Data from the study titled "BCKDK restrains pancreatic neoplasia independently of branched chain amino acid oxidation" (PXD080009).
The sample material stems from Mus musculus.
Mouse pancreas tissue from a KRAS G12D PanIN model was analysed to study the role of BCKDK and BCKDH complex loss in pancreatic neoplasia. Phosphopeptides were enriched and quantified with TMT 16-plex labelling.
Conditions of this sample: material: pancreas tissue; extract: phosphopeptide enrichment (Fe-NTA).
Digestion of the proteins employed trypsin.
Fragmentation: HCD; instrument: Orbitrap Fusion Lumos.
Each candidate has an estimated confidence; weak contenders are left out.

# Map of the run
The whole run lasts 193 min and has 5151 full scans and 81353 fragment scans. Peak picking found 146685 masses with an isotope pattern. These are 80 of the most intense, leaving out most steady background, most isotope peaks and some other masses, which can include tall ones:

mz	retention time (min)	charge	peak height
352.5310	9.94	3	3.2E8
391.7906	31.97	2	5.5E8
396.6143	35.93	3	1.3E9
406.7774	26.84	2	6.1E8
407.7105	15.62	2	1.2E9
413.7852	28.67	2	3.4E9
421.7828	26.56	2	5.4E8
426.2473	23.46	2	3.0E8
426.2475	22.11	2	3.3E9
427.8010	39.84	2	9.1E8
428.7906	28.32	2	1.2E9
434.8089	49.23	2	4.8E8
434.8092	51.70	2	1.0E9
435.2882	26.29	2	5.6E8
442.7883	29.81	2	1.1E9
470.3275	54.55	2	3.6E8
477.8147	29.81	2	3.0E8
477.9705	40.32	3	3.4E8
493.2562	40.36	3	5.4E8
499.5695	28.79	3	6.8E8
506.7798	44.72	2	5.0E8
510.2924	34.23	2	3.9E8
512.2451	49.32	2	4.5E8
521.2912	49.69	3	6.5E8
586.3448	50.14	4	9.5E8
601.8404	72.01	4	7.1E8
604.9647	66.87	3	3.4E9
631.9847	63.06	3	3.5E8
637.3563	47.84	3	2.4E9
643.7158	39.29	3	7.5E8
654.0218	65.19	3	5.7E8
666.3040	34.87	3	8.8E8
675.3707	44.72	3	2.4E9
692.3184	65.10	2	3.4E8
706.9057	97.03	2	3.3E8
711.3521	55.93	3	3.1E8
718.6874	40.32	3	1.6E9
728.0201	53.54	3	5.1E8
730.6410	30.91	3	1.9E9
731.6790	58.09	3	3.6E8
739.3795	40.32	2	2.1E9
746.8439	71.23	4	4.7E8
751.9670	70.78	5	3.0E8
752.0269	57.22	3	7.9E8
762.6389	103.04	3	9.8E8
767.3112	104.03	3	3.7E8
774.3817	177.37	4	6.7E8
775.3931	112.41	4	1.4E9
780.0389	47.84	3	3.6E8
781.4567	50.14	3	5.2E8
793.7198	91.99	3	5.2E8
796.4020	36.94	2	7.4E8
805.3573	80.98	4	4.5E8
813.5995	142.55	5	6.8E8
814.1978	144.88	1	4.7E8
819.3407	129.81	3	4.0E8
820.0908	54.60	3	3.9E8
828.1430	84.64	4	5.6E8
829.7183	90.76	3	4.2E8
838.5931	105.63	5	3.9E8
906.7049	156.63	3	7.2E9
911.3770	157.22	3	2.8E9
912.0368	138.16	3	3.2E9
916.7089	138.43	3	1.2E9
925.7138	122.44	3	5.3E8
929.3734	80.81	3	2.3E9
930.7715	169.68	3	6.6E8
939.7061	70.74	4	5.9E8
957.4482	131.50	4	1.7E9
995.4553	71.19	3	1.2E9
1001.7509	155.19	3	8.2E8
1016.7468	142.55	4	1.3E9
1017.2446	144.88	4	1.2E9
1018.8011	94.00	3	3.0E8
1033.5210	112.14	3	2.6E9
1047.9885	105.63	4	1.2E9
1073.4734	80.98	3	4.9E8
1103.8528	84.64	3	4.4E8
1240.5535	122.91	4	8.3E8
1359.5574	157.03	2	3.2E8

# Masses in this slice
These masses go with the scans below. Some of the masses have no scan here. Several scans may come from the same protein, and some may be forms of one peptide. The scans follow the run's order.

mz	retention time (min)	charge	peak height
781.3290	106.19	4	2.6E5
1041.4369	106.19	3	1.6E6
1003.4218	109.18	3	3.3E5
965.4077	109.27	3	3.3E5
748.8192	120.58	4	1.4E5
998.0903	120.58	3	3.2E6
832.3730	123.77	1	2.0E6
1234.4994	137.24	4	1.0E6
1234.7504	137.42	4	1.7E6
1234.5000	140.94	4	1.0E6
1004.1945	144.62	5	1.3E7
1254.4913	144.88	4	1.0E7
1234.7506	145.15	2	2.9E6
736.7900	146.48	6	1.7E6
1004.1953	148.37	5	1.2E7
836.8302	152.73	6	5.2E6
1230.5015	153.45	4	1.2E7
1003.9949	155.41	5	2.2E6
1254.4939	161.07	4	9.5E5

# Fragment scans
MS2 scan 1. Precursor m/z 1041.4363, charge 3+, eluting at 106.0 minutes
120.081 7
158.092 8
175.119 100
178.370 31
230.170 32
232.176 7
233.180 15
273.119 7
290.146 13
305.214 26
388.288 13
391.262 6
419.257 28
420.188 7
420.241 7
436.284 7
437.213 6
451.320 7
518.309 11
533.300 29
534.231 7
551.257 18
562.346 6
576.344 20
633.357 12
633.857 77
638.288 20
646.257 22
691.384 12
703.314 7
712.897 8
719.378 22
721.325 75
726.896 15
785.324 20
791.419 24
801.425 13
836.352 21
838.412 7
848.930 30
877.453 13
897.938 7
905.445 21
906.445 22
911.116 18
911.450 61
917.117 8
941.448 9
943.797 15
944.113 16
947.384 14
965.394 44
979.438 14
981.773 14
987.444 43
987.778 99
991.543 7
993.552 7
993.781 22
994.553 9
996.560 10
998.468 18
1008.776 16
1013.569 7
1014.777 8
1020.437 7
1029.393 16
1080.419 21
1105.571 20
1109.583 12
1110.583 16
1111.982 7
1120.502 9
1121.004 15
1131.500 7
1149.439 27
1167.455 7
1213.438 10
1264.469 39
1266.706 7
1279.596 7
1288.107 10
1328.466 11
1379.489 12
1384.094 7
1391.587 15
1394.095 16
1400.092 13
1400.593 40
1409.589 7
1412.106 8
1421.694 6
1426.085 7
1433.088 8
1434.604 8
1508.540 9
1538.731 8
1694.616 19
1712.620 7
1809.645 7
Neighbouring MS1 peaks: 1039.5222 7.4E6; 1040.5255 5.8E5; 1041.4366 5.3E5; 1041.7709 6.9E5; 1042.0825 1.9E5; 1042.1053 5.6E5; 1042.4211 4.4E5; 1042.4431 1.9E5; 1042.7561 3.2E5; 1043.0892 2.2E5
Proposed sequence: (+304.21)-NNWK(+304.21)DWEDDS(+79.97)DEDM(+15.99)SNFDR
Match confidence: almost certain
Fragment matches: 120.081 F immonium, 158.092 y1-NH3, 175.119 y1, 273.119 y2-NH3, 290.146 y2, 305.214 tag ion, 391.262 a1, 419.257 b1, 420.188 y3-NH3, 437.213 y3, 533.300 b2, 534.231 y4-NH3, 551.257 y4, 576.344 b4 2+, 633.857 b5 2+, 638.288 y5, 691.384 a3, 719.378 b3, 721.325 y6-CH4SO, 726.896 b6 2+, 785.324 y6, 791.419 b7 2+, 836.352 y7-CH4SO, 848.930 b8 2+, 897.938 b9-NH3 2+, 906.445 b9 2+, 965.394 y8-CH4SO, 998.468 b11-H3PO4 2+, 1008.776 precursor-H3PO4 3+, 1029.393 y8, 1080.419 y9-CH4SO, 1111.982 b12 2+, 1120.502 b13-H3PO4 2+, 1121.004 b13-H3PO4 2+ 13C, 1213.438 y10-H3PO4, 1266.706 b5, 1328.466 y11-H3PO4

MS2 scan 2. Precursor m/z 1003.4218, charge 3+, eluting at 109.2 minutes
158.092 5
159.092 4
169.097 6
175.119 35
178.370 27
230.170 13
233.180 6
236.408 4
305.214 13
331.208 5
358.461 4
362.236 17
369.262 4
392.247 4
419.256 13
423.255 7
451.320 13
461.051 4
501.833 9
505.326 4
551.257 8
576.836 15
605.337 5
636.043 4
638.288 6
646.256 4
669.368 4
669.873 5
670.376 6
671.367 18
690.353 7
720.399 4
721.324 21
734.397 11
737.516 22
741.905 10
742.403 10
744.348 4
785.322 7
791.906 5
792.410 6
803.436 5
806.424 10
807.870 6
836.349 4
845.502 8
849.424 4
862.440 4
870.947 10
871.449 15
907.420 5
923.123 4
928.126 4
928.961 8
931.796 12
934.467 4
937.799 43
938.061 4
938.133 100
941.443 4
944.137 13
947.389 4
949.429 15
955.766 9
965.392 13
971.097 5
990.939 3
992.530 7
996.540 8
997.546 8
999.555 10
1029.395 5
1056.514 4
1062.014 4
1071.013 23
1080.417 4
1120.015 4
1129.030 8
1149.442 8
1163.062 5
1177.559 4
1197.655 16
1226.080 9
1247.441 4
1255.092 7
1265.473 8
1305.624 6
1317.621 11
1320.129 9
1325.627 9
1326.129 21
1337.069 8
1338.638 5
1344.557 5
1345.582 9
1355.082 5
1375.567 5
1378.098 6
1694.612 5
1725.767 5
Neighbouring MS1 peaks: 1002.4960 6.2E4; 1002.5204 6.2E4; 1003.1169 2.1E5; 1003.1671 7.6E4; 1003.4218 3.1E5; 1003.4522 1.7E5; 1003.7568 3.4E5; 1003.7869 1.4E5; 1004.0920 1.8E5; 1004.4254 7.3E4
Compared with scan 1, the neutral mass is about 114.04 Da lighter. Recurring here: scan 1's b1, y1, y4, y5, y6 and y8. Shifted by that mass, divided by the ion's charge: scan 1's b3 to 605.337 (b2 here), b5 2+ to 576.836 (b4 2+ here), b6 2+ to 669.873 (b5 2+ here), b7 2+ to 734.397 (b6 2+ here), b8 2+ to 791.906 (b7 2+ here).
Proposed sequence: (+304.21)-NWK(+304.21)DWEDDS(+79.97)DEDM(+15.99)SNFDR
Match confidence: highly likely
Fragment matches: 158.092 y1-NH3, 159.092 W immonium, 175.119 y1, 305.214 tag ion, 419.256 b1, 551.257 y4, 576.836 b4 2+, 605.337 b2, 638.288 y5, 669.873 b5 2+, 670.376 b5 2+ 13C, 721.324 y6-CH4SO, 734.397 b6 2+, 785.322 y6, 791.906 b7 2+, 792.410 b7 2+ 13C, 836.349 y7-CH4SO, 849.424 b8 2+, 941.443 b10-H3PO4 2+, 965.392 y8-CH4SO, 1029.395 y8, 1080.417 y9-CH4SO

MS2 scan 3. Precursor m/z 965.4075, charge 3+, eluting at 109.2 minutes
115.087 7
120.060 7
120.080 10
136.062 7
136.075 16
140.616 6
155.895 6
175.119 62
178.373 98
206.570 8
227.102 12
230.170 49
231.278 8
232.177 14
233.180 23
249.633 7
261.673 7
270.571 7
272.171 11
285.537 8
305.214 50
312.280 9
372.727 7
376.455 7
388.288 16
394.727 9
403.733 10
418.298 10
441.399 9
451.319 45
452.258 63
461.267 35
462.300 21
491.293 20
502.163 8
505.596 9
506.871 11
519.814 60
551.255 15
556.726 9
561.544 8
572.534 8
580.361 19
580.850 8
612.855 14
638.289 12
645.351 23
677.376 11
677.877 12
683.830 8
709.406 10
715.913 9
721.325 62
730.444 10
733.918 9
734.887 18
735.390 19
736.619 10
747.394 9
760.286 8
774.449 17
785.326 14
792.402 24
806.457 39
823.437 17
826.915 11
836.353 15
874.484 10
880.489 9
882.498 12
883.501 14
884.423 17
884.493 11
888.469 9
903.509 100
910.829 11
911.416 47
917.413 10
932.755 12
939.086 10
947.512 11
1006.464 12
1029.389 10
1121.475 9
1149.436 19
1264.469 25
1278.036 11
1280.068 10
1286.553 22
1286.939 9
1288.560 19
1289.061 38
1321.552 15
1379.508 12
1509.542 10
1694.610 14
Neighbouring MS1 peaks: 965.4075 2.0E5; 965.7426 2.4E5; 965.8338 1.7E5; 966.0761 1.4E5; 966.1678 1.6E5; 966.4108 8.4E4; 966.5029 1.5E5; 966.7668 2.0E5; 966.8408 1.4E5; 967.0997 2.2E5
Against scan 2, the neutral mass is about 114.04 Da lighter. The peaks in common include that scan's y1, y4, y5, y6 and y8. Moved by the same mass, divided by the ion's charge: scan 2's b2 to 491.293 (b1 here), b4 2+ to 519.814 (b3 2+ here), b5 2+ to 612.855 (b4 2+ here), b6 2+ to 677.376 (b5 2+ here), b7 2+ to 734.887 (b6 2+ here).
Proposed sequence: (+304.21)-WK(+304.21)DWEDDS(+79.97)DEDM(+15.99)SNFDR
Match confidence: almost certain
Fragment matches: 120.080 F immonium, 175.119 y1, 305.214 tag ion, 462.300 b2 2+, 491.293 b1, 519.814 b3 2+, 551.255 y4, 612.855 b4 2+, 638.289 y5, 677.376 b5 2+, 677.877 b5 2+ 13C, 721.325 y6-CH4SO, 734.887 b6 2+, 735.390 b6 2+ 13C, 785.326 y6, 792.402 b7 2+, 826.915 b8-H3PO4 2+, 836.353 y7-CH4SO, 884.423 b9-H3PO4 2+, 932.755 precursor-H3PO4 3+, 1006.464 b11-H3PO4 2+, 1029.389 y8

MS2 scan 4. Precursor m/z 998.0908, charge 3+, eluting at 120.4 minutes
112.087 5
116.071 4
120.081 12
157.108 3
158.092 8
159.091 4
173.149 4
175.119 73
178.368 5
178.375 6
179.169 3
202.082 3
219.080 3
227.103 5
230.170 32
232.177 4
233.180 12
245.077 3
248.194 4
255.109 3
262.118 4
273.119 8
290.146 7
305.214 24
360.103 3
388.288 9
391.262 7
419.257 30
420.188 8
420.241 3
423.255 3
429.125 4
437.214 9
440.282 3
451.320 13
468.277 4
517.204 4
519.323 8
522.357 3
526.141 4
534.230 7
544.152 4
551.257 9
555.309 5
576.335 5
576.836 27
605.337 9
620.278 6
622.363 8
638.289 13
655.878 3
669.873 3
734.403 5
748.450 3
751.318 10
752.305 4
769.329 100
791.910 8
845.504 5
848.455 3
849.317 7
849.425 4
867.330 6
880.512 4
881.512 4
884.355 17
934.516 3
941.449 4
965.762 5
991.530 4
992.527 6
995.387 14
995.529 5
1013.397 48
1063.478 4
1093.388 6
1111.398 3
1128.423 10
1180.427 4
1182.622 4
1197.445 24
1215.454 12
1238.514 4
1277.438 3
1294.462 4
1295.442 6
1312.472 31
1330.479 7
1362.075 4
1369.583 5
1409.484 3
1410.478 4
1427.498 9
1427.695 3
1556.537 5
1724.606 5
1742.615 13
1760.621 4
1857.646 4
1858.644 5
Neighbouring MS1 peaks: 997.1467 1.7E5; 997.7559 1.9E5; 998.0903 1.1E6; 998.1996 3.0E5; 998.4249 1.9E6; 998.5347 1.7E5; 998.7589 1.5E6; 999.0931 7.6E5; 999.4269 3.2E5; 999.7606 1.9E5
Against scan 2, this peptide measures about 15.99 Da lighter. Recurring here: scan 2's b4 2+, b5 2+, b6 2+, b7 2+, b8 2+, y1, y4 and y5. Shifted by that mass: scan 2's y6 to 769.329, y8 to 1013.397.
Proposed sequence: (+304.21)-NWK(+304.21)DWEDDS(+79.97)DEDMSNFDR
Match confidence: almost certain
Fragment matches: 112.087 R-NH3 immonium, 120.081 F immonium, 157.108 y1-H2O, 158.092 y1-NH3, 159.091 W immonium, 175.119 y1, 202.082 SN internal, 219.080 MS internal, 245.077 ED internal, 262.118 NF internal, 273.119 y2-NH3, 290.146 y2, 305.214 tag ion, 360.103 EDD internal, 391.262 a1, 419.257 b1, 420.188 y3-NH3, 437.214 y3, 519.323 b3 2+, 534.230 y4-NH3, 551.257 y4, 576.836 b4 2+, 605.337 b2, 620.278 y5-H2O, 638.289 y5, 669.873 b5 2+, 734.403 b6 2+, 751.318 y6-H2O, 752.305 y6-NH3, 769.329 y6, 791.910 b7 2+, 849.425 b8 2+, 867.330 y7-NH3, 884.355 y7, 941.449 b10-H3PO4 2+, 995.387 y8-H2O, 1013.397 y8, 1063.478 b12-H3PO4 2+, 1111.398 y9-NH3, 1128.423 y9, 1197.445 y10-H3PO4, 1238.514 y17-H3PO4 2+, 1312.472 y11-H3PO4, 1427.498 y12-H3PO4, 1556.537 y13-H3PO4, 1742.615 y14-H3PO4, 1857.646 y15-H3PO4, 1858.644 y15-H3PO4 13C

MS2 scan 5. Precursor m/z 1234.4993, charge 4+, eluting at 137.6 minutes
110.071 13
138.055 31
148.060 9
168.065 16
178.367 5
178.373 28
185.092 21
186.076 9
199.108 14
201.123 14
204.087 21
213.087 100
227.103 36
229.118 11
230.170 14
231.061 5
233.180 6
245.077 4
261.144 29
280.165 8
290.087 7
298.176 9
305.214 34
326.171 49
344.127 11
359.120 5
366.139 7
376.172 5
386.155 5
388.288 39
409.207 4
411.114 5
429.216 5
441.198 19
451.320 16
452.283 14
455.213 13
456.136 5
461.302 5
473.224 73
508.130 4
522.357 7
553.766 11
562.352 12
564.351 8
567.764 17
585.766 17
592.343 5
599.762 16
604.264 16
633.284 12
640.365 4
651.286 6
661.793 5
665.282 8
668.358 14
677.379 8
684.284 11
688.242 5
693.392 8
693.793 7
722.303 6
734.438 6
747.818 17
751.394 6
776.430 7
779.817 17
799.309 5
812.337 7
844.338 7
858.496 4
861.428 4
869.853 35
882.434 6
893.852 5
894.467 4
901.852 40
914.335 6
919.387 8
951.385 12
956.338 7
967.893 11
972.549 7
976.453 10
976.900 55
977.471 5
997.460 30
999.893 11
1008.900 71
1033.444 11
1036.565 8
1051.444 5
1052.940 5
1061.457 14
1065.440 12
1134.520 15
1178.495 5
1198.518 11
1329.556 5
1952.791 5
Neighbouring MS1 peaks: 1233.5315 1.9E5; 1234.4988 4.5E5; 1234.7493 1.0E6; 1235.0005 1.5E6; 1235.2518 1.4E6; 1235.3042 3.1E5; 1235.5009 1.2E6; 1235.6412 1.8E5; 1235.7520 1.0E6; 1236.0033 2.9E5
Proposed sequence: (+304.21)-FSEM(+15.99)MDHMGGDEDVDLPEVDGADDDSQDS(+79.97)DDEK(+304.21)MPDLE
Match confidence: about even
Competing matches: (+304.21)-FSEM(+15.99)MDHMGGDEDVDLPEVDGADDDS(+79.97)QDSDDEK(+304.21)MPDLE, less likely; (+304.21)-FSEMM(+15.99)DHMGGDEDVDLPEVDGADDDS(+79.97)QDSDDEK(+304.21)MPDLE, less likely
Localization is not certain.
Fragment matches (top candidate): 110.071 H immonium, 148.060 y1, 261.144 y2, 305.214 tag ion, 326.171 DLP internal, 344.127 MPD internal, 359.120 GGDE internal, 376.172 y3, 441.198 PEVD internal, 452.283 b1, 455.213 y4-H2O, 473.224 y4, 599.762 b7 2+, 604.264 y5, 640.365 a3, 665.282 b8 2+, 668.358 b3, 677.379 DEK(+304.21) internal, 693.392 EK(+304.21)M internal, 693.793 b9 2+, 722.303 b10 2+, 751.394 b4-CH4SO, 776.430 K(+304.21)MPD internal, 779.817 b11 2+, 844.338 b12 2+, 882.434 b5-CH4SO, 901.852 b13 2+, 951.385 b14 2+, 997.460 b6-CH4SO, 999.893 b15-H2O 2+, 1008.900 b15 2+, 1036.565 y6, 1061.457 b6, 1065.440 b16 2+, 1134.520 b7-CH4SO, 1178.495 b18 2+, 1198.518 b7, 1329.556 b8, 1952.791 b15-CH4SO

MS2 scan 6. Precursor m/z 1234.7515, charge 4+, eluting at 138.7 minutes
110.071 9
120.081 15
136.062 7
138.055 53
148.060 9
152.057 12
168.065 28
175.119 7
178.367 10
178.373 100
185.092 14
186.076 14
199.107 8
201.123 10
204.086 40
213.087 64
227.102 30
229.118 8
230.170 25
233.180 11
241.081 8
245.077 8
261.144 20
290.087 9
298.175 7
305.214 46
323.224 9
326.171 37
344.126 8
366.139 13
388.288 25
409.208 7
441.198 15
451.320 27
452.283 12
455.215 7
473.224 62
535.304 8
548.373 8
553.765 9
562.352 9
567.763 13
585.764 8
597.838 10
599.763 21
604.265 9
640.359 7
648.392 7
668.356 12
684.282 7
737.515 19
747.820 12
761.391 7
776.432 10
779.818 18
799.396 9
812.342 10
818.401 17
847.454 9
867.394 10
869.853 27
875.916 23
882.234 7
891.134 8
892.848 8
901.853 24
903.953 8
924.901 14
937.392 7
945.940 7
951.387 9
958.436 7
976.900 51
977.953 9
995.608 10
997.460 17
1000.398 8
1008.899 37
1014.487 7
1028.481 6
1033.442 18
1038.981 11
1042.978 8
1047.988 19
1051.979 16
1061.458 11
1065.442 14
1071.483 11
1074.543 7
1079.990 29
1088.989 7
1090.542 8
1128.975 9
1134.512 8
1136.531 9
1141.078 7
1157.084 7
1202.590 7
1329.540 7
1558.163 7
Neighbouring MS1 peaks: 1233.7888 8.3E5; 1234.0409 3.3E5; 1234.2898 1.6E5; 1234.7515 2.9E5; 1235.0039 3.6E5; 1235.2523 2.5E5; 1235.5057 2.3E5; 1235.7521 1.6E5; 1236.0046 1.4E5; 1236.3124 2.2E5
Proposed sequence: (+304.21)-FSEMM(+15.99)DHMGGDEDVDLPEVDGADDDSQDS(+79.97)DDEK(+304.21)MPDLE picked at isotope +1
Match confidence: about even
Competing matches: (+304.21)-FSEMM(+15.99)DHMGGDEDVDLPEVDGADDDS(+79.97)QDSDDEK(+304.21)MPDLE picked at isotope +1, less likely
Localization is not certain.
Fragment matches (top candidate): 110.071 H immonium, 120.081 F immonium, 148.060 y1, 261.144 y2, 305.214 tag ion, 326.171 DLP internal, 344.126 MPD internal, 441.198 PEVD internal, 452.283 b1, 455.215 y4-H2O, 473.224 y4, 599.763 b7 2+, 604.265 y5, 640.359 a3, 668.356 b3, 776.432 K(+304.21)MPD internal, 779.818 b11 2+, 799.396 b4, 892.848 b13-H2O 2+, 901.853 b13 2+, 951.387 b14 2+, 997.460 b6-CH4SO, 1008.899 b15 2+, 1061.458 b6, 1065.442 b16 2+, 1134.512 b7-CH4SO

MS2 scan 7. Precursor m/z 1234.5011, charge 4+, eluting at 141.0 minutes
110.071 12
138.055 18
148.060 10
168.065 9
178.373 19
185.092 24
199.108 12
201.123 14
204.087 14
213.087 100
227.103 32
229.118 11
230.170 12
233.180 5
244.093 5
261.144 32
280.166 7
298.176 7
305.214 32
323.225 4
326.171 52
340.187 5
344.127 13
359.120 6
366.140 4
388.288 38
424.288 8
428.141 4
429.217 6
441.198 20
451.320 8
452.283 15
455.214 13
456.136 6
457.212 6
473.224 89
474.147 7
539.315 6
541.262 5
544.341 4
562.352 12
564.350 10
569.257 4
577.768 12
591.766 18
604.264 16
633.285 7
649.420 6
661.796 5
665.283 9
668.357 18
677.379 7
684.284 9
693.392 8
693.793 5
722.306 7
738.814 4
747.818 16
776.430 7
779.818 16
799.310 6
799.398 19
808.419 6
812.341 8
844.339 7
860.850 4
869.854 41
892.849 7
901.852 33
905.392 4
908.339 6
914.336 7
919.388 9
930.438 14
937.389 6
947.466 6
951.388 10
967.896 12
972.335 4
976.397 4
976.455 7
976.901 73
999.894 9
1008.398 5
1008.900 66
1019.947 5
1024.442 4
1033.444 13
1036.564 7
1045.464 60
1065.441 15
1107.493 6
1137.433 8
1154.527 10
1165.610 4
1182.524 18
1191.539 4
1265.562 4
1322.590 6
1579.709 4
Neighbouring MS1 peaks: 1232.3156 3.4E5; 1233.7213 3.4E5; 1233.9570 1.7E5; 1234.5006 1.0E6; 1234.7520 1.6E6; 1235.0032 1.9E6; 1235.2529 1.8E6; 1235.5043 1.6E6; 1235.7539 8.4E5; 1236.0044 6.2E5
Proposed sequence: (+304.21)-FSEMMDHM(+15.99)GGDEDVDLPEVDGADDDSQDS(+79.97)DDEK(+304.21)MPDLE
Match confidence: more likely than not
Competing matches: (+304.21)-FSEMMDHM(+15.99)GGDEDVDLPEVDGADDDS(+79.97)QDSDDEK(+304.21)MPDLE, less likely
Localization is not certain.
Fragment matches (top candidate): 110.071 H immonium, 148.060 y1, 244.093 DGA internal, 261.144 y2, 305.214 tag ion, 326.171 DLP internal, 340.187 LPE internal, 344.127 MPD internal, 359.120 GGDE internal, 424.288 a1, 441.198 PEVD internal, 452.283 b1, 455.214 y4-H2O, 457.212 MPDL internal, 473.224 y4, 539.315 b2, 569.257 PEVDGA internal, 591.766 b7 2+, 604.264 y5, 665.283 b8 2+, 668.357 b3, 677.379 DEK(+304.21) internal, 693.392 EK(+304.21)M internal, 693.793 b9 2+, 722.306 b10 2+, 776.430 K(+304.21)MPD internal, 779.818 b11 2+, 799.398 b4, 808.419 DEK(+304.21)M internal, 844.339 b12 2+, 892.849 b13-H2O 2+, 901.852 b13 2+, 930.438 b5, 951.388 b14 2+, 999.894 b15-H2O 2+, 1008.900 b15 2+, 1036.564 y6, 1045.464 b6, 1065.441 b16 2+, 1154.527 a7, 1165.610 y7, 1182.524 b7, 1265.562 b8-CH4SO, 1322.590 b9-CH4SO, 1579.709 y11-H3PO4

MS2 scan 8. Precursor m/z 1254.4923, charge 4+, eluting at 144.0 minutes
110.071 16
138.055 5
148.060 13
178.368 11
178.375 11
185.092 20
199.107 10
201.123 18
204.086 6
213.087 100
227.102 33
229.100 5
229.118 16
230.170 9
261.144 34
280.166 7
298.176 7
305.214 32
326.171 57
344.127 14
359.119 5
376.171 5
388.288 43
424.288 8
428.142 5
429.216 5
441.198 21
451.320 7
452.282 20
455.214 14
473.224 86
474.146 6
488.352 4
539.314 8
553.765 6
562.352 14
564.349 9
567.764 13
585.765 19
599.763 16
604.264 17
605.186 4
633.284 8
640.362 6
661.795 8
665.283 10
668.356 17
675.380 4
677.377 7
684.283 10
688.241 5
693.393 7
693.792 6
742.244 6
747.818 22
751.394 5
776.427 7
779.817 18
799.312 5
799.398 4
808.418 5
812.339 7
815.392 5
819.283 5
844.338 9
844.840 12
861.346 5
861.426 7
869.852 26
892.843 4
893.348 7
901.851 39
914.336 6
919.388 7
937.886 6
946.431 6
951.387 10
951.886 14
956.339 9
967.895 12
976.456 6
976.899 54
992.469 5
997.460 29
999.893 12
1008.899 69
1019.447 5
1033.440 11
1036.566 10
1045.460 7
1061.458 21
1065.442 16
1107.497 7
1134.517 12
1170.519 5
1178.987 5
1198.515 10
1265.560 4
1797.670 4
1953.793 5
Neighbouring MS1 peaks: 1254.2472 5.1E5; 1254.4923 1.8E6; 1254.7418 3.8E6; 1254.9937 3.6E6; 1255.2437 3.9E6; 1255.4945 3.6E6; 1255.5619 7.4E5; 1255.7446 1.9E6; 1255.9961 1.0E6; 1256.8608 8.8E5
Proposed sequence: (+304.21)-FSEM(+15.99)MDHMGGDEDVDLPEVDGADDDS(+79.97)QDS(+79.97)DDEK(+304.21)MPDLE
Match confidence: about even
Competing matches: (+304.21)-FSEMM(+15.99)DHMGGDEDVDLPEVDGADDDS(+79.97)QDS(+79.97)DDEK(+304.21)MPDLE, about even
Localization is not certain.
Fragment matches (top candidate): 110.071 H immonium, 148.060 y1, 261.144 y2, 305.214 tag ion, 326.171 DLP internal, 344.127 MPD internal, 359.119 GGDE internal, 376.171 y3, 424.288 a1, 441.198 PEVD internal, 452.282 b1, 455.214 y4-H2O, 473.224 y4, 539.314 b2, 599.763 b7 2+, 604.264 y5, 640.362 a3, 665.283 b8 2+, 668.356 b3, 675.380 EK(+304.21)M-H2O internal, 677.377 DEK(+304.21) internal, 693.393 EK(+304.21)M internal, 693.792 b9 2+, 751.394 b4-CH4SO, 776.427 K(+304.21)MPD internal, 779.817 b11 2+, 808.418 DEK(+304.21)M internal, 815.392 b4, 844.338 b12 2+, 844.840 b12 2+ 13C, 892.843 b13-H2O 2+, 893.348 b13-H2O 2+ 13C, 901.851 b13 2+, 937.886 y13-H3PO4 2+, 946.431 b5, 951.387 b14 2+, 951.886 b14 2+ 13C, 997.460 b6-CH4SO, 999.893 b15-H2O 2+, 1008.899 b15 2+, 1036.566 y6, 1061.458 b6, 1065.442 b16 2+, 1134.517 b7-CH4SO, 1170.519 a7, 1198.515 b7, 1265.560 b8-CH4SO

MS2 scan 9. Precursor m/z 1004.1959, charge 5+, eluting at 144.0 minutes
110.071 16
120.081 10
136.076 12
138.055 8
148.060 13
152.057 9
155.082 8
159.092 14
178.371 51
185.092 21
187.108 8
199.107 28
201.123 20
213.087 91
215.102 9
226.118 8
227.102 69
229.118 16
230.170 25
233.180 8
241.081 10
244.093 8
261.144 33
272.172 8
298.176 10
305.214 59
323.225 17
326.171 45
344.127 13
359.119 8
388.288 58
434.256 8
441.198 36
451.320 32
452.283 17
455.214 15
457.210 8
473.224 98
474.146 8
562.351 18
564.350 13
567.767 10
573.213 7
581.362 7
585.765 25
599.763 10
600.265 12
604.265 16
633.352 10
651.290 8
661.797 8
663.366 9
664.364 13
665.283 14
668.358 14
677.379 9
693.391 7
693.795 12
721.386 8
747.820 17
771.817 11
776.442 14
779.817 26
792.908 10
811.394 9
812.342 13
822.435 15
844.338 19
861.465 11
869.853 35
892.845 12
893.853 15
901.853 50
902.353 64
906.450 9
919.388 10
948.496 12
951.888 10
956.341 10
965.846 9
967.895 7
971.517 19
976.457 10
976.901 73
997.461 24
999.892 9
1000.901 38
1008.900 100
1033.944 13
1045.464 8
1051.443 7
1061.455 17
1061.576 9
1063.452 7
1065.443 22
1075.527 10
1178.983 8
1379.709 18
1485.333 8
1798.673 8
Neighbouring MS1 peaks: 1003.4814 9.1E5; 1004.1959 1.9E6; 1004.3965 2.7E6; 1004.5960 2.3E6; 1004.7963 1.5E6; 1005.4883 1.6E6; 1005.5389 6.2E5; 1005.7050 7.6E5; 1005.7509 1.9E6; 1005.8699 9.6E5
Proposed sequence: (+304.21)-FSEM(+15.99)MDHMGGDEDVDLPEVDGADDDS(+79.97)QDS(+79.97)DDEK(+304.21)MPDLE picked at isotope +2
Match confidence: about even
Competing matches: (+304.21)-FSEMM(+15.99)DHMGGDEDVDLPEVDGADDDS(+79.97)QDS(+79.97)DDEK(+304.21)MPDLE picked at isotope +2, less likely
Localization is not certain.
Fragment matches (top candidate): 110.071 H immonium, 120.081 F immonium, 148.060 y1, 244.093 DGA internal, 261.144 y2, 305.214 tag ion, 326.171 DLP internal, 344.127 MPD internal, 359.119 GGDE internal, 441.198 PEVD internal, 452.283 b1, 455.214 y4-H2O, 457.210 MPDL internal, 473.224 y4, 599.763 b7 2+, 600.265 b7 2+ 13C, 604.265 y5, 665.283 b8 2+, 668.358 b3, 677.379 DEK(+304.21) internal, 693.391 EK(+304.21)M internal, 693.795 b9 2+, 779.817 b11 2+, 844.338 b12 2+, 892.845 b13-H2O 2+, 901.853 b13 2+, 902.353 b13 2+ 13C, 997.461 b6-CH4SO, 999.892 b15-H2O 2+, 1008.900 b15 2+, 1061.455 b6, 1065.443 b16 2+

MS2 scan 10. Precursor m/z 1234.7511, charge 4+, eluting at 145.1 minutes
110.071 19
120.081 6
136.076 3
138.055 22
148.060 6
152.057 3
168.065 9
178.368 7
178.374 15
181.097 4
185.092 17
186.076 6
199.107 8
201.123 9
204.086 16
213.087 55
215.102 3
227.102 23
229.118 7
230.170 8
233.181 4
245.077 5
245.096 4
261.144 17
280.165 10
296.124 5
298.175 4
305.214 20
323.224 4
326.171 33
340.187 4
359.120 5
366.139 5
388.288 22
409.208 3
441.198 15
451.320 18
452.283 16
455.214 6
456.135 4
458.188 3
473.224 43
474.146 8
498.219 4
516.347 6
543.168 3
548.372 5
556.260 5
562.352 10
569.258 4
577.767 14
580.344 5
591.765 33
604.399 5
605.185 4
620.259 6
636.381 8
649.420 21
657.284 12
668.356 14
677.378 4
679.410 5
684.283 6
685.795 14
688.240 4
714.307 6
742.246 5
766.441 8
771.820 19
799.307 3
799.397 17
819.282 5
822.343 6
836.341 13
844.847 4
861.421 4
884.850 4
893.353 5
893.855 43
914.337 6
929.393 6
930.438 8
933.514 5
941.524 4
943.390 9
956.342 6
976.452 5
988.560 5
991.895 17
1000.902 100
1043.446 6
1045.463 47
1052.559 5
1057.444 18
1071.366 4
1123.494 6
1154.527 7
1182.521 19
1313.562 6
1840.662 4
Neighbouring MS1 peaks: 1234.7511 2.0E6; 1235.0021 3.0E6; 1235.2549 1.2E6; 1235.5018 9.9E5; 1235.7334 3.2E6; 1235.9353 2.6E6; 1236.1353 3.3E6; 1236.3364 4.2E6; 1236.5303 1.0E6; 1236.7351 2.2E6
Proposed sequence: (+304.21)-FSEMMDHMGGDEDVDLPEVDGADDDSQDS(+79.97)DDEK(+304.21)M(+15.99)PDLE picked at isotope +1
Match confidence: more likely than not
Competing matches: (+304.21)-FSEMMDHMGGDEDVDLPEVDGADDDS(+79.97)QDSDDEK(+304.21)M(+15.99)PDLE picked at isotope +1, less likely
Localization is not certain.
Fragment matches (top candidate): 110.071 H immonium, 120.081 F immonium, 148.060 y1, 185.092 PD-CO internal, 199.107 PE-CO internal, 201.123 DL-CO internal, 213.087 PD internal, 215.102 DV internal, 227.102 PE internal, 229.118 DL internal, 245.077 DE internal, 245.096 M(+15.99)P internal, 261.144 y2, 305.214 tag ion, 326.171 DLP internal, 340.187 LPE internal, 359.120 GGDE internal, 441.198 PEVD internal, 452.283 b1, 455.214 y4-H2O, 473.224 y4, 498.219 PEVDG internal, 556.260 y5-CH4SO, 562.352 EK(+304.21) internal, 569.258 PEVDGA internal, 580.344 K(+304.21)M(+15.99) internal, 591.765 b7 2+, 620.259 y5, 657.284 b8 2+, 668.356 b3, 677.378 DEK(+304.21) internal, 685.795 b9 2+, 714.307 b10 2+, 771.820 b11 2+, 799.397 b4, 836.341 b12 2+, 884.850 b13-H2O 2+, 893.855 b13 2+, 930.438 b5, 943.390 b14 2+, 988.560 y6-CH4SO, 991.895 b15-H2O 2+, 1000.902 b15 2+, 1045.463 b6, 1052.559 y6, 1057.444 b16 2+, 1154.527 a7, 1182.521 b7, 1313.562 b8

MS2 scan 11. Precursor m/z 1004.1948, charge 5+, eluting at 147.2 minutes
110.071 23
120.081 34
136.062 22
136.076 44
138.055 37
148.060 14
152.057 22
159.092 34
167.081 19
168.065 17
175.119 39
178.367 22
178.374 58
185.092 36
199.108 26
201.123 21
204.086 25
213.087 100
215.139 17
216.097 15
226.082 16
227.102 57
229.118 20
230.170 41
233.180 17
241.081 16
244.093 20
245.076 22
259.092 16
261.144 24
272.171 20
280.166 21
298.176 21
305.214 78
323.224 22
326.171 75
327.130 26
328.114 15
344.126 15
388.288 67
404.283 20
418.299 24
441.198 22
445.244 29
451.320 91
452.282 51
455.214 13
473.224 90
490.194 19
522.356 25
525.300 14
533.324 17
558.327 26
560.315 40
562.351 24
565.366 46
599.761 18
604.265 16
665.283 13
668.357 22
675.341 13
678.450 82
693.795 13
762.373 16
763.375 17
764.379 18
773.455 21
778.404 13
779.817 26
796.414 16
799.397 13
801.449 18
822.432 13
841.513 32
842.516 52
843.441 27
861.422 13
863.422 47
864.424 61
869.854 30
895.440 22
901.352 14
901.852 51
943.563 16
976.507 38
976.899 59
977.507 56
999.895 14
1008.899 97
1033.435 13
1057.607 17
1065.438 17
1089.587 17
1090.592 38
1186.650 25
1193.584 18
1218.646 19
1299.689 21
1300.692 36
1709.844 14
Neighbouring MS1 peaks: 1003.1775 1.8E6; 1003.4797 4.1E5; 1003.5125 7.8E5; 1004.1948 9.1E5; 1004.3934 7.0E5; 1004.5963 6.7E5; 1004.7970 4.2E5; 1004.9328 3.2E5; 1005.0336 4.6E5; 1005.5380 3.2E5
Proposed sequence: (+304.21)-FSEMM(+15.99)DHMGGDEDVDLPEVDGADDDS(+79.97)QDS(+79.97)DDEK(+304.21)MPDLE picked at isotope +2
Match confidence: highly likely
Fragment matches: 110.071 H immonium, 120.081 F immonium, 148.060 y1, 261.144 y2, 305.214 tag ion, 452.282 b1, 455.214 y4-H2O, 473.224 y4, 599.761 b7 2+, 604.265 y5, 665.283 b8 2+, 668.357 b3, 693.795 b9 2+, 779.817 b11 2+, 799.397 b4, 901.852 b13 2+, 999.895 b15-H2O 2+, 1008.899 b15 2+, 1065.438 b16 2+

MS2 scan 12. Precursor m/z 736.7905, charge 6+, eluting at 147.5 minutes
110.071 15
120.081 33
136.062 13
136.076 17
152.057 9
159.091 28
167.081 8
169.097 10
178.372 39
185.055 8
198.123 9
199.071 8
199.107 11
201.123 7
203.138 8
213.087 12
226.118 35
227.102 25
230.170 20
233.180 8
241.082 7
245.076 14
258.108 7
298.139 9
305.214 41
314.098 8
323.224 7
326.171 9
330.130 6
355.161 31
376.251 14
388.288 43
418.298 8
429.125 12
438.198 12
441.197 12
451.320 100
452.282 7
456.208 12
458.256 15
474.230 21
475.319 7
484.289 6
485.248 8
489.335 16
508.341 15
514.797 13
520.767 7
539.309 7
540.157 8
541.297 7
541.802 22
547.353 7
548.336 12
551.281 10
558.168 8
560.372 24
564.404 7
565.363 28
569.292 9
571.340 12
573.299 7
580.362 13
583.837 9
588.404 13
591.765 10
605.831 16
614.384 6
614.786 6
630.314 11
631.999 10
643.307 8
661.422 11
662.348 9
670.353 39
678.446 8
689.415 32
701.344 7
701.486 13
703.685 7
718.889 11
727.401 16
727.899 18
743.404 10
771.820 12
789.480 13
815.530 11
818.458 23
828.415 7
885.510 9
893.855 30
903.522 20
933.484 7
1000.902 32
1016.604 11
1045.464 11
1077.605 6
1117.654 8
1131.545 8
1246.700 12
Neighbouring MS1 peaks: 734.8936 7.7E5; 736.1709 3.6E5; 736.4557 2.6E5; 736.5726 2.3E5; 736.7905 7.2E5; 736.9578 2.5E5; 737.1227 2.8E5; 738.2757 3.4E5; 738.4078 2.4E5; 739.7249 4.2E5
Proposed sequence: (+304.21)-FSEMMDHMGGDEDVDLPEVDGADDDS(+79.97)QDS(+79.97)DDEK(+304.21) picked at isotope +2
Match confidence: highly likely
Fragment matches: 110.071 H immonium, 120.081 F immonium, 305.214 tag ion, 451.320 y1, 452.282 b1, 539.309 b2, 580.362 y2, 591.765 b7 2+, 771.820 b11 2+, 893.855 b13 2+, 1000.902 b15 2+, 1045.464 b6

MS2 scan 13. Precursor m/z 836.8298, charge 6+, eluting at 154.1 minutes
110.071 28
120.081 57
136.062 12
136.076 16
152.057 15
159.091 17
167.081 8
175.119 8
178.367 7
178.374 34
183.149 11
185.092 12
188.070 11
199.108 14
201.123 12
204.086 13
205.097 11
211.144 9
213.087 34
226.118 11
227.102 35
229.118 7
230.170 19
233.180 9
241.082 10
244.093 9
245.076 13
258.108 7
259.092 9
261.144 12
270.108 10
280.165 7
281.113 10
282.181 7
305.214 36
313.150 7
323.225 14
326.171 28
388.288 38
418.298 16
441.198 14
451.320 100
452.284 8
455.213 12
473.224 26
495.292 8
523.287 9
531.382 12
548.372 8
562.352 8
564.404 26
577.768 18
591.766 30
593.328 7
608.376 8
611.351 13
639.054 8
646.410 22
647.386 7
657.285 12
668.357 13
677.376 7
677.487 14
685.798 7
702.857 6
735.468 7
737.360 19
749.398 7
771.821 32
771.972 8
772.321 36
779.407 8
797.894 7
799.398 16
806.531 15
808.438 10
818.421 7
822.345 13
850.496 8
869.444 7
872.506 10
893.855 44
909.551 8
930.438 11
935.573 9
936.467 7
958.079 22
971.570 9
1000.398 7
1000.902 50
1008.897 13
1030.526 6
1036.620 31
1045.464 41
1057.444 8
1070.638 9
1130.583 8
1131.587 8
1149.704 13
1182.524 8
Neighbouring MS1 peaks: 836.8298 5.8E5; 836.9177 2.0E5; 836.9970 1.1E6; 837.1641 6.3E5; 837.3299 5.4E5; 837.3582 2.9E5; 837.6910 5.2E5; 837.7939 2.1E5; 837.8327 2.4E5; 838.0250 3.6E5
Proposed sequence: (+304.21)-FSEMMDHMGGDEDVDLPEVDGADDDS(+79.97)QDS(+79.97)DDEK(+304.21)M(+15.99)PDLE picked at isotope +1
Match confidence: about even
Competing matches: (+304.21)-FSEMMDHMGGDEDVDLP(+15.99)EVDGADDDS(+79.97)QDS(+79.97)DDEK(+304.21)MPDLE picked at isotope +1, less likely
Localization is not certain.
Fragment matches (top candidate): 110.071 H immonium, 120.081 F immonium, 244.093 DGA internal, 261.144 y2, 305.214 tag ion, 326.171 DLP internal, 441.198 PEVD internal, 452.284 b1, 455.213 y4-H2O, 473.224 y4, 591.766 b7 2+, 657.285 b8 2+, 668.357 b3, 677.376 DEK(+304.21) internal, 685.798 b9 2+, 771.821 b11 2+, 772.321 b11 2+ 13C, 799.398 b4, 893.855 b13 2+, 930.438 b5, 1000.902 b15 2+, 1045.464 b6, 1057.444 b16 2+, 1182.524 b7

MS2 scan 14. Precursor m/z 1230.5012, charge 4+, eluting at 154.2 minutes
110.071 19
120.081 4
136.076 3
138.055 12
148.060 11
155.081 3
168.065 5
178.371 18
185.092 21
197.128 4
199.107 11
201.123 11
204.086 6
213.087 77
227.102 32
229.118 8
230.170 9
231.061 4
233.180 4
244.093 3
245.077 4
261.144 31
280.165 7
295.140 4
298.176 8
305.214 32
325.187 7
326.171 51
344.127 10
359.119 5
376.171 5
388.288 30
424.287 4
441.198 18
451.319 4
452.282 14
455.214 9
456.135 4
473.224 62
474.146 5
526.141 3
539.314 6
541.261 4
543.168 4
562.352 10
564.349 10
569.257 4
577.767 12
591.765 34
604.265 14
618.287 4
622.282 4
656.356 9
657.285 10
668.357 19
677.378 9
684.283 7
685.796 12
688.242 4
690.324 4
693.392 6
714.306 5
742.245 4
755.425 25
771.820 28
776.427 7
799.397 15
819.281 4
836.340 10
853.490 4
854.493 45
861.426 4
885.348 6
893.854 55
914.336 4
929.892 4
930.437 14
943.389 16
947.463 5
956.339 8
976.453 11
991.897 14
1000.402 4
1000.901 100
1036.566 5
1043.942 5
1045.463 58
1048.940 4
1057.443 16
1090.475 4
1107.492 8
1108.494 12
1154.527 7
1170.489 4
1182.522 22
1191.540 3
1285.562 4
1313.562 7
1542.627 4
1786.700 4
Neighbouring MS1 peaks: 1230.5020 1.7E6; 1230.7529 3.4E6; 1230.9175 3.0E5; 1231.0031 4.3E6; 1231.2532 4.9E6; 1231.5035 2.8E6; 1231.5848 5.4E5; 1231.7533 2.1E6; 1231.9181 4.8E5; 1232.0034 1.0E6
Proposed sequence: (+304.21)-FSEMMDHMGGDEDVDLPEVDGADDDSQDS(+79.97)DDEK(+304.21)MPDLE
Match confidence: more likely than not
Competing matches: (+304.21)-FSEMMDHMGGDEDVDLPEVDGADDDS(+79.97)QDSDDEK(+304.21)MPDLE, less likely
Localization is not certain.
Fragment matches (top candidate): 110.071 H immonium, 120.081 F immonium, 148.060 y1, 185.092 PD-CO internal, 199.107 PE-CO internal, 201.123 DL-CO internal, 213.087 PD internal, 227.102 PE internal, 229.118 DL internal, 231.061 DD internal, 244.093 QD internal, 245.077 DE internal, 261.144 y2, 305.214 tag ion, 326.171 DLP internal, 344.127 MPD internal, 359.119 GGDE internal, 376.171 y3, 424.287 a1, 441.198 PEVD internal, 452.282 b1, 455.214 y4-H2O, 473.224 y4, 539.314 b2, 562.352 EK(+304.21) internal, 564.349 K(+304.21)M internal, 569.257 PEVDGA internal, 591.765 b7 2+, 604.265 y5, 657.285 b8 2+, 668.357 b3, 677.378 DEK(+304.21) internal, 685.796 b9 2+, 693.392 EK(+304.21)M internal, 714.306 b10 2+, 771.820 b11 2+, 776.427 K(+304.21)MPD internal, 799.397 b4, 836.340 b12 2+, 893.854 b13 2+, 930.437 b5, 943.389 b14 2+, 991.897 b15-H2O 2+, 1000.901 b15 2+, 1036.566 y6, 1045.463 b6, 1057.443 b16 2+, 1154.527 a7, 1170.489 b18 2+, 1182.522 b7, 1285.562 a8, 1313.562 b8, 1542.627 b11, 1786.700 b13

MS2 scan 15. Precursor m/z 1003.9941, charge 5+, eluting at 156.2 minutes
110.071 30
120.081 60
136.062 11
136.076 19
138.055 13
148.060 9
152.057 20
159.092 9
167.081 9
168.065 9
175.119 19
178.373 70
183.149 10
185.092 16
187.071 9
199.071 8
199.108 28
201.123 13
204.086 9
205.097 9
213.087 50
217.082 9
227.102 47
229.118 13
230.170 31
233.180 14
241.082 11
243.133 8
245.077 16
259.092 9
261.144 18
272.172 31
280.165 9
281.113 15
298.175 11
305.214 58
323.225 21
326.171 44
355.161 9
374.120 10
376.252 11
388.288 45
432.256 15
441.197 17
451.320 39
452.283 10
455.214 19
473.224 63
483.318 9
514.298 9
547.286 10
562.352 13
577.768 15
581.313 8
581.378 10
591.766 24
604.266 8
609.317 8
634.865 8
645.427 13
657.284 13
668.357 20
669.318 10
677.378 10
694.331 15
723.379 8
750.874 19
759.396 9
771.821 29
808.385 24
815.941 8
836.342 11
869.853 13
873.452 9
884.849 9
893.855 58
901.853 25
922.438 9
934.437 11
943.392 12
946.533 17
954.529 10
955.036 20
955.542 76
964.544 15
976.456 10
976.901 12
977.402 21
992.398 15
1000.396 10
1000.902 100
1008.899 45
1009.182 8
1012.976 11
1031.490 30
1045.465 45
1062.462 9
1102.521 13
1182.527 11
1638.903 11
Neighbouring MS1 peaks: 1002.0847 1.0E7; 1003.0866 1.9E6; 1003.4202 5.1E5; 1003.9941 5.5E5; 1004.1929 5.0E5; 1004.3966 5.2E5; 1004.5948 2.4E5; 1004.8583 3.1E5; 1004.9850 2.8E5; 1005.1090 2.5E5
Proposed sequence: (+304.21)-FSEMMDHMGGDEDVDLP(+15.99)EVDGADDDS(+79.97)QDS(+79.97)DDEK(+304.21)MPDLE picked at isotope +1
Match confidence: more likely than not
Competing matches: (+304.21)-FSEMMDHMGGDEDVDLPEVDGADDDS(+79.97)QDS(+79.97)DDEK(+304.21)M(+15.99)PDLE picked at isotope +1, less likely
Localization is not certain.
Fragment matches (top candidate): 110.071 H immonium, 120.081 F immonium, 148.060 y1, 243.133 y2-H2O, 261.144 y2, 305.214 tag ion, 326.171 PDL internal, 452.283 b1, 455.214 y4-H2O, 473.224 y4, 591.766 b7 2+, 604.266 y5, 657.284 b8 2+, 668.357 b3, 677.378 DEK(+304.21) internal, 771.821 b11 2+, 836.342 b12 2+, 884.849 b13-H2O 2+, 893.855 b13 2+, 943.392 b14 2+, 1000.396 precursor-NH3 5+, 1000.902 b15 2+, 1045.465 b6, 1182.527 b7

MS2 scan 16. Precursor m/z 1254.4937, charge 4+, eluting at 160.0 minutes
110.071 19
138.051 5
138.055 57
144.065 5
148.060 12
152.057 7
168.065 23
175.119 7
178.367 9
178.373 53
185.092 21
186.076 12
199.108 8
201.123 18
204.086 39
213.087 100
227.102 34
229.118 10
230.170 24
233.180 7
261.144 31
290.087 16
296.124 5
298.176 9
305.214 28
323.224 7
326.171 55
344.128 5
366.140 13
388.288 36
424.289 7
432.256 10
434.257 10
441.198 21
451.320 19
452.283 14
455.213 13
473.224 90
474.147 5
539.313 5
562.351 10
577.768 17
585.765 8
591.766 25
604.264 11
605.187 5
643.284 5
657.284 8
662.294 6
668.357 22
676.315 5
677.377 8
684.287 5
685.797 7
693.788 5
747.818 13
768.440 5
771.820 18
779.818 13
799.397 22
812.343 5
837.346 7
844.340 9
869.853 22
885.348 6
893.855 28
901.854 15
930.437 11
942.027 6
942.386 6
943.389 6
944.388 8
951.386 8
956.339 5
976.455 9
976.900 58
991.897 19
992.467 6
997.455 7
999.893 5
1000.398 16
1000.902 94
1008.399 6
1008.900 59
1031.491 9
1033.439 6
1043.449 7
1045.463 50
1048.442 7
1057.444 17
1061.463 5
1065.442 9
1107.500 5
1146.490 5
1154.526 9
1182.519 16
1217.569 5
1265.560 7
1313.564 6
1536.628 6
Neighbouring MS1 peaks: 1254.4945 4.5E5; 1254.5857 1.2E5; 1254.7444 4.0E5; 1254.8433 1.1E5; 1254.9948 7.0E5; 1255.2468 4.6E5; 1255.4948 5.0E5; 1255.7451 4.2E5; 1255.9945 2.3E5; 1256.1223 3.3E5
Proposed sequence: (+304.21)-FSEMMDHMGGDEDVDLPEVDGADDDS(+79.97)QDS(+79.97)DDEK(+304.21)M(+15.99)PDLE
Match confidence: more likely than not
Competing matches: (+304.21)-FSEMMDHM(+15.99)GGDEDVDLPEVDGADDDS(+79.97)QDS(+79.97)DDEK(+304.21)MPDLE, less likely
Localization is not certain.
Fragment matches (top candidate): 110.071 H immonium, 148.060 y1, 261.144 y2, 305.214 tag ion, 326.171 DLP internal, 424.289 a1, 441.198 PEVD internal, 452.283 b1, 455.213 y4-H2O, 473.224 y4, 539.313 b2, 591.766 b7 2+, 657.284 b8 2+, 668.357 b3, 677.377 DEK(+304.21) internal, 685.797 b9 2+, 771.820 b11 2+, 799.397 b4, 893.855 b13 2+, 930.437 b5, 943.389 b14 2+, 991.897 b15-H2O 2+, 1000.902 b15 2+, 1045.463 b6, 1048.442 b16-H2O 2+, 1057.444 b16 2+, 1154.526 a7, 1182.519 b7, 1313.564 b8

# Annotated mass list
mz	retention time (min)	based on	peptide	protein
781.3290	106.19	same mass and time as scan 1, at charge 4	(+304.21)-NNWK(+304.21)DWEDDS(+79.97)DEDM(+15.99)SNFDR	Ptges3
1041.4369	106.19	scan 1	(+304.21)-NNWK(+304.21)DWEDDS(+79.97)DEDM(+15.99)SNFDR	Ptges3
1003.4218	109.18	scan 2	(+304.21)-NWK(+304.21)DWEDDS(+79.97)DEDM(+15.99)SNFDR	Ptges3
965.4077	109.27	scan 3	(+304.21)-WK(+304.21)DWEDDS(+79.97)DEDM(+15.99)SNFDR	Ptges3
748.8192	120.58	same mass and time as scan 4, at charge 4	(+304.21)-NWK(+304.21)DWEDDS(+79.97)DEDMSNFDR	Ptges3
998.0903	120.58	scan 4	(+304.21)-NWK(+304.21)DWEDDS(+79.97)DEDMSNFDR	Ptges3
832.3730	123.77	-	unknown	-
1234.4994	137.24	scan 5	(+304.21)-FSEM(+15.99)MDHMGGDEDVDLPEVDGADDDSQDS(+79.97)DDEK(+304.21)MPDLE (site uncertain)	Ptges3
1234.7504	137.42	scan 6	(+304.21)-FSEMM(+15.99)DHMGGDEDVDLPEVDGADDDSQDS(+79.97)DDEK(+304.21)MPDLE picked at isotope +1 (site uncertain)	Ptges3
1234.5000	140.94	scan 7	(+304.21)-FSEMMDHM(+15.99)GGDEDVDLPEVDGADDDSQDS(+79.97)DDEK(+304.21)MPDLE (site uncertain)	Ptges3
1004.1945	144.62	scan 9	(+304.21)-FSEM(+15.99)MDHMGGDEDVDLPEVDGADDDS(+79.97)QDS(+79.97)DDEK(+304.21)MPDLE picked at isotope +2 (site uncertain)	Ptges3
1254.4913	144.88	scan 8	(+304.21)-FSEM(+15.99)MDHMGGDEDVDLPEVDGADDDS(+79.97)QDS(+79.97)DDEK(+304.21)MPDLE (site uncertain)	Ptges3
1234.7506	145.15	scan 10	(+304.21)-FSEMMDHMGGDEDVDLPEVDGADDDSQDS(+79.97)DDEK(+304.21)M(+15.99)PDLE picked at isotope +1 (site uncertain)	Ptges3
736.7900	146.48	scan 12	(+304.21)-FSEMMDHMGGDEDVDLPEVDGADDDS(+79.97)QDS(+79.97)DDEK(+304.21) picked at isotope +2	Ptges3
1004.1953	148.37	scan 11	(+304.21)-FSEMM(+15.99)DHMGGDEDVDLPEVDGADDDS(+79.97)QDS(+79.97)DDEK(+304.21)MPDLE picked at isotope +2	Ptges3
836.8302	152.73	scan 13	(+304.21)-FSEMMDHMGGDEDVDLPEVDGADDDS(+79.97)QDS(+79.97)DDEK(+304.21)M(+15.99)PDLE picked at isotope +1 (site uncertain)	Ptges3
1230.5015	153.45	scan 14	(+304.21)-FSEMMDHMGGDEDVDLPEVDGADDDSQDS(+79.97)DDEK(+304.21)MPDLE (site uncertain)	Ptges3
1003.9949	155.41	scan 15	(+304.21)-FSEMMDHMGGDEDVDLP(+15.99)EVDGADDDS(+79.97)QDS(+79.97)DDEK(+304.21)MPDLE picked at isotope +1 (site uncertain)	Ptges3
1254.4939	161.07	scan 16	(+304.21)-FSEMMDHMGGDEDVDLPEVDGADDDS(+79.97)QDS(+79.97)DDEK(+304.21)M(+15.99)PDLE (site uncertain)	Ptges3

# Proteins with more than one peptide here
- Scans 1, 2, 3, 4, 5, 6, 7, 8, 9, 10, 11, 12, 13, 14, 15 and 16: 5 peptides of Prostaglandin E synthase 3 (Ptges3, Q9R0Q7). These scans cover residues 104-160 of its 160 residues.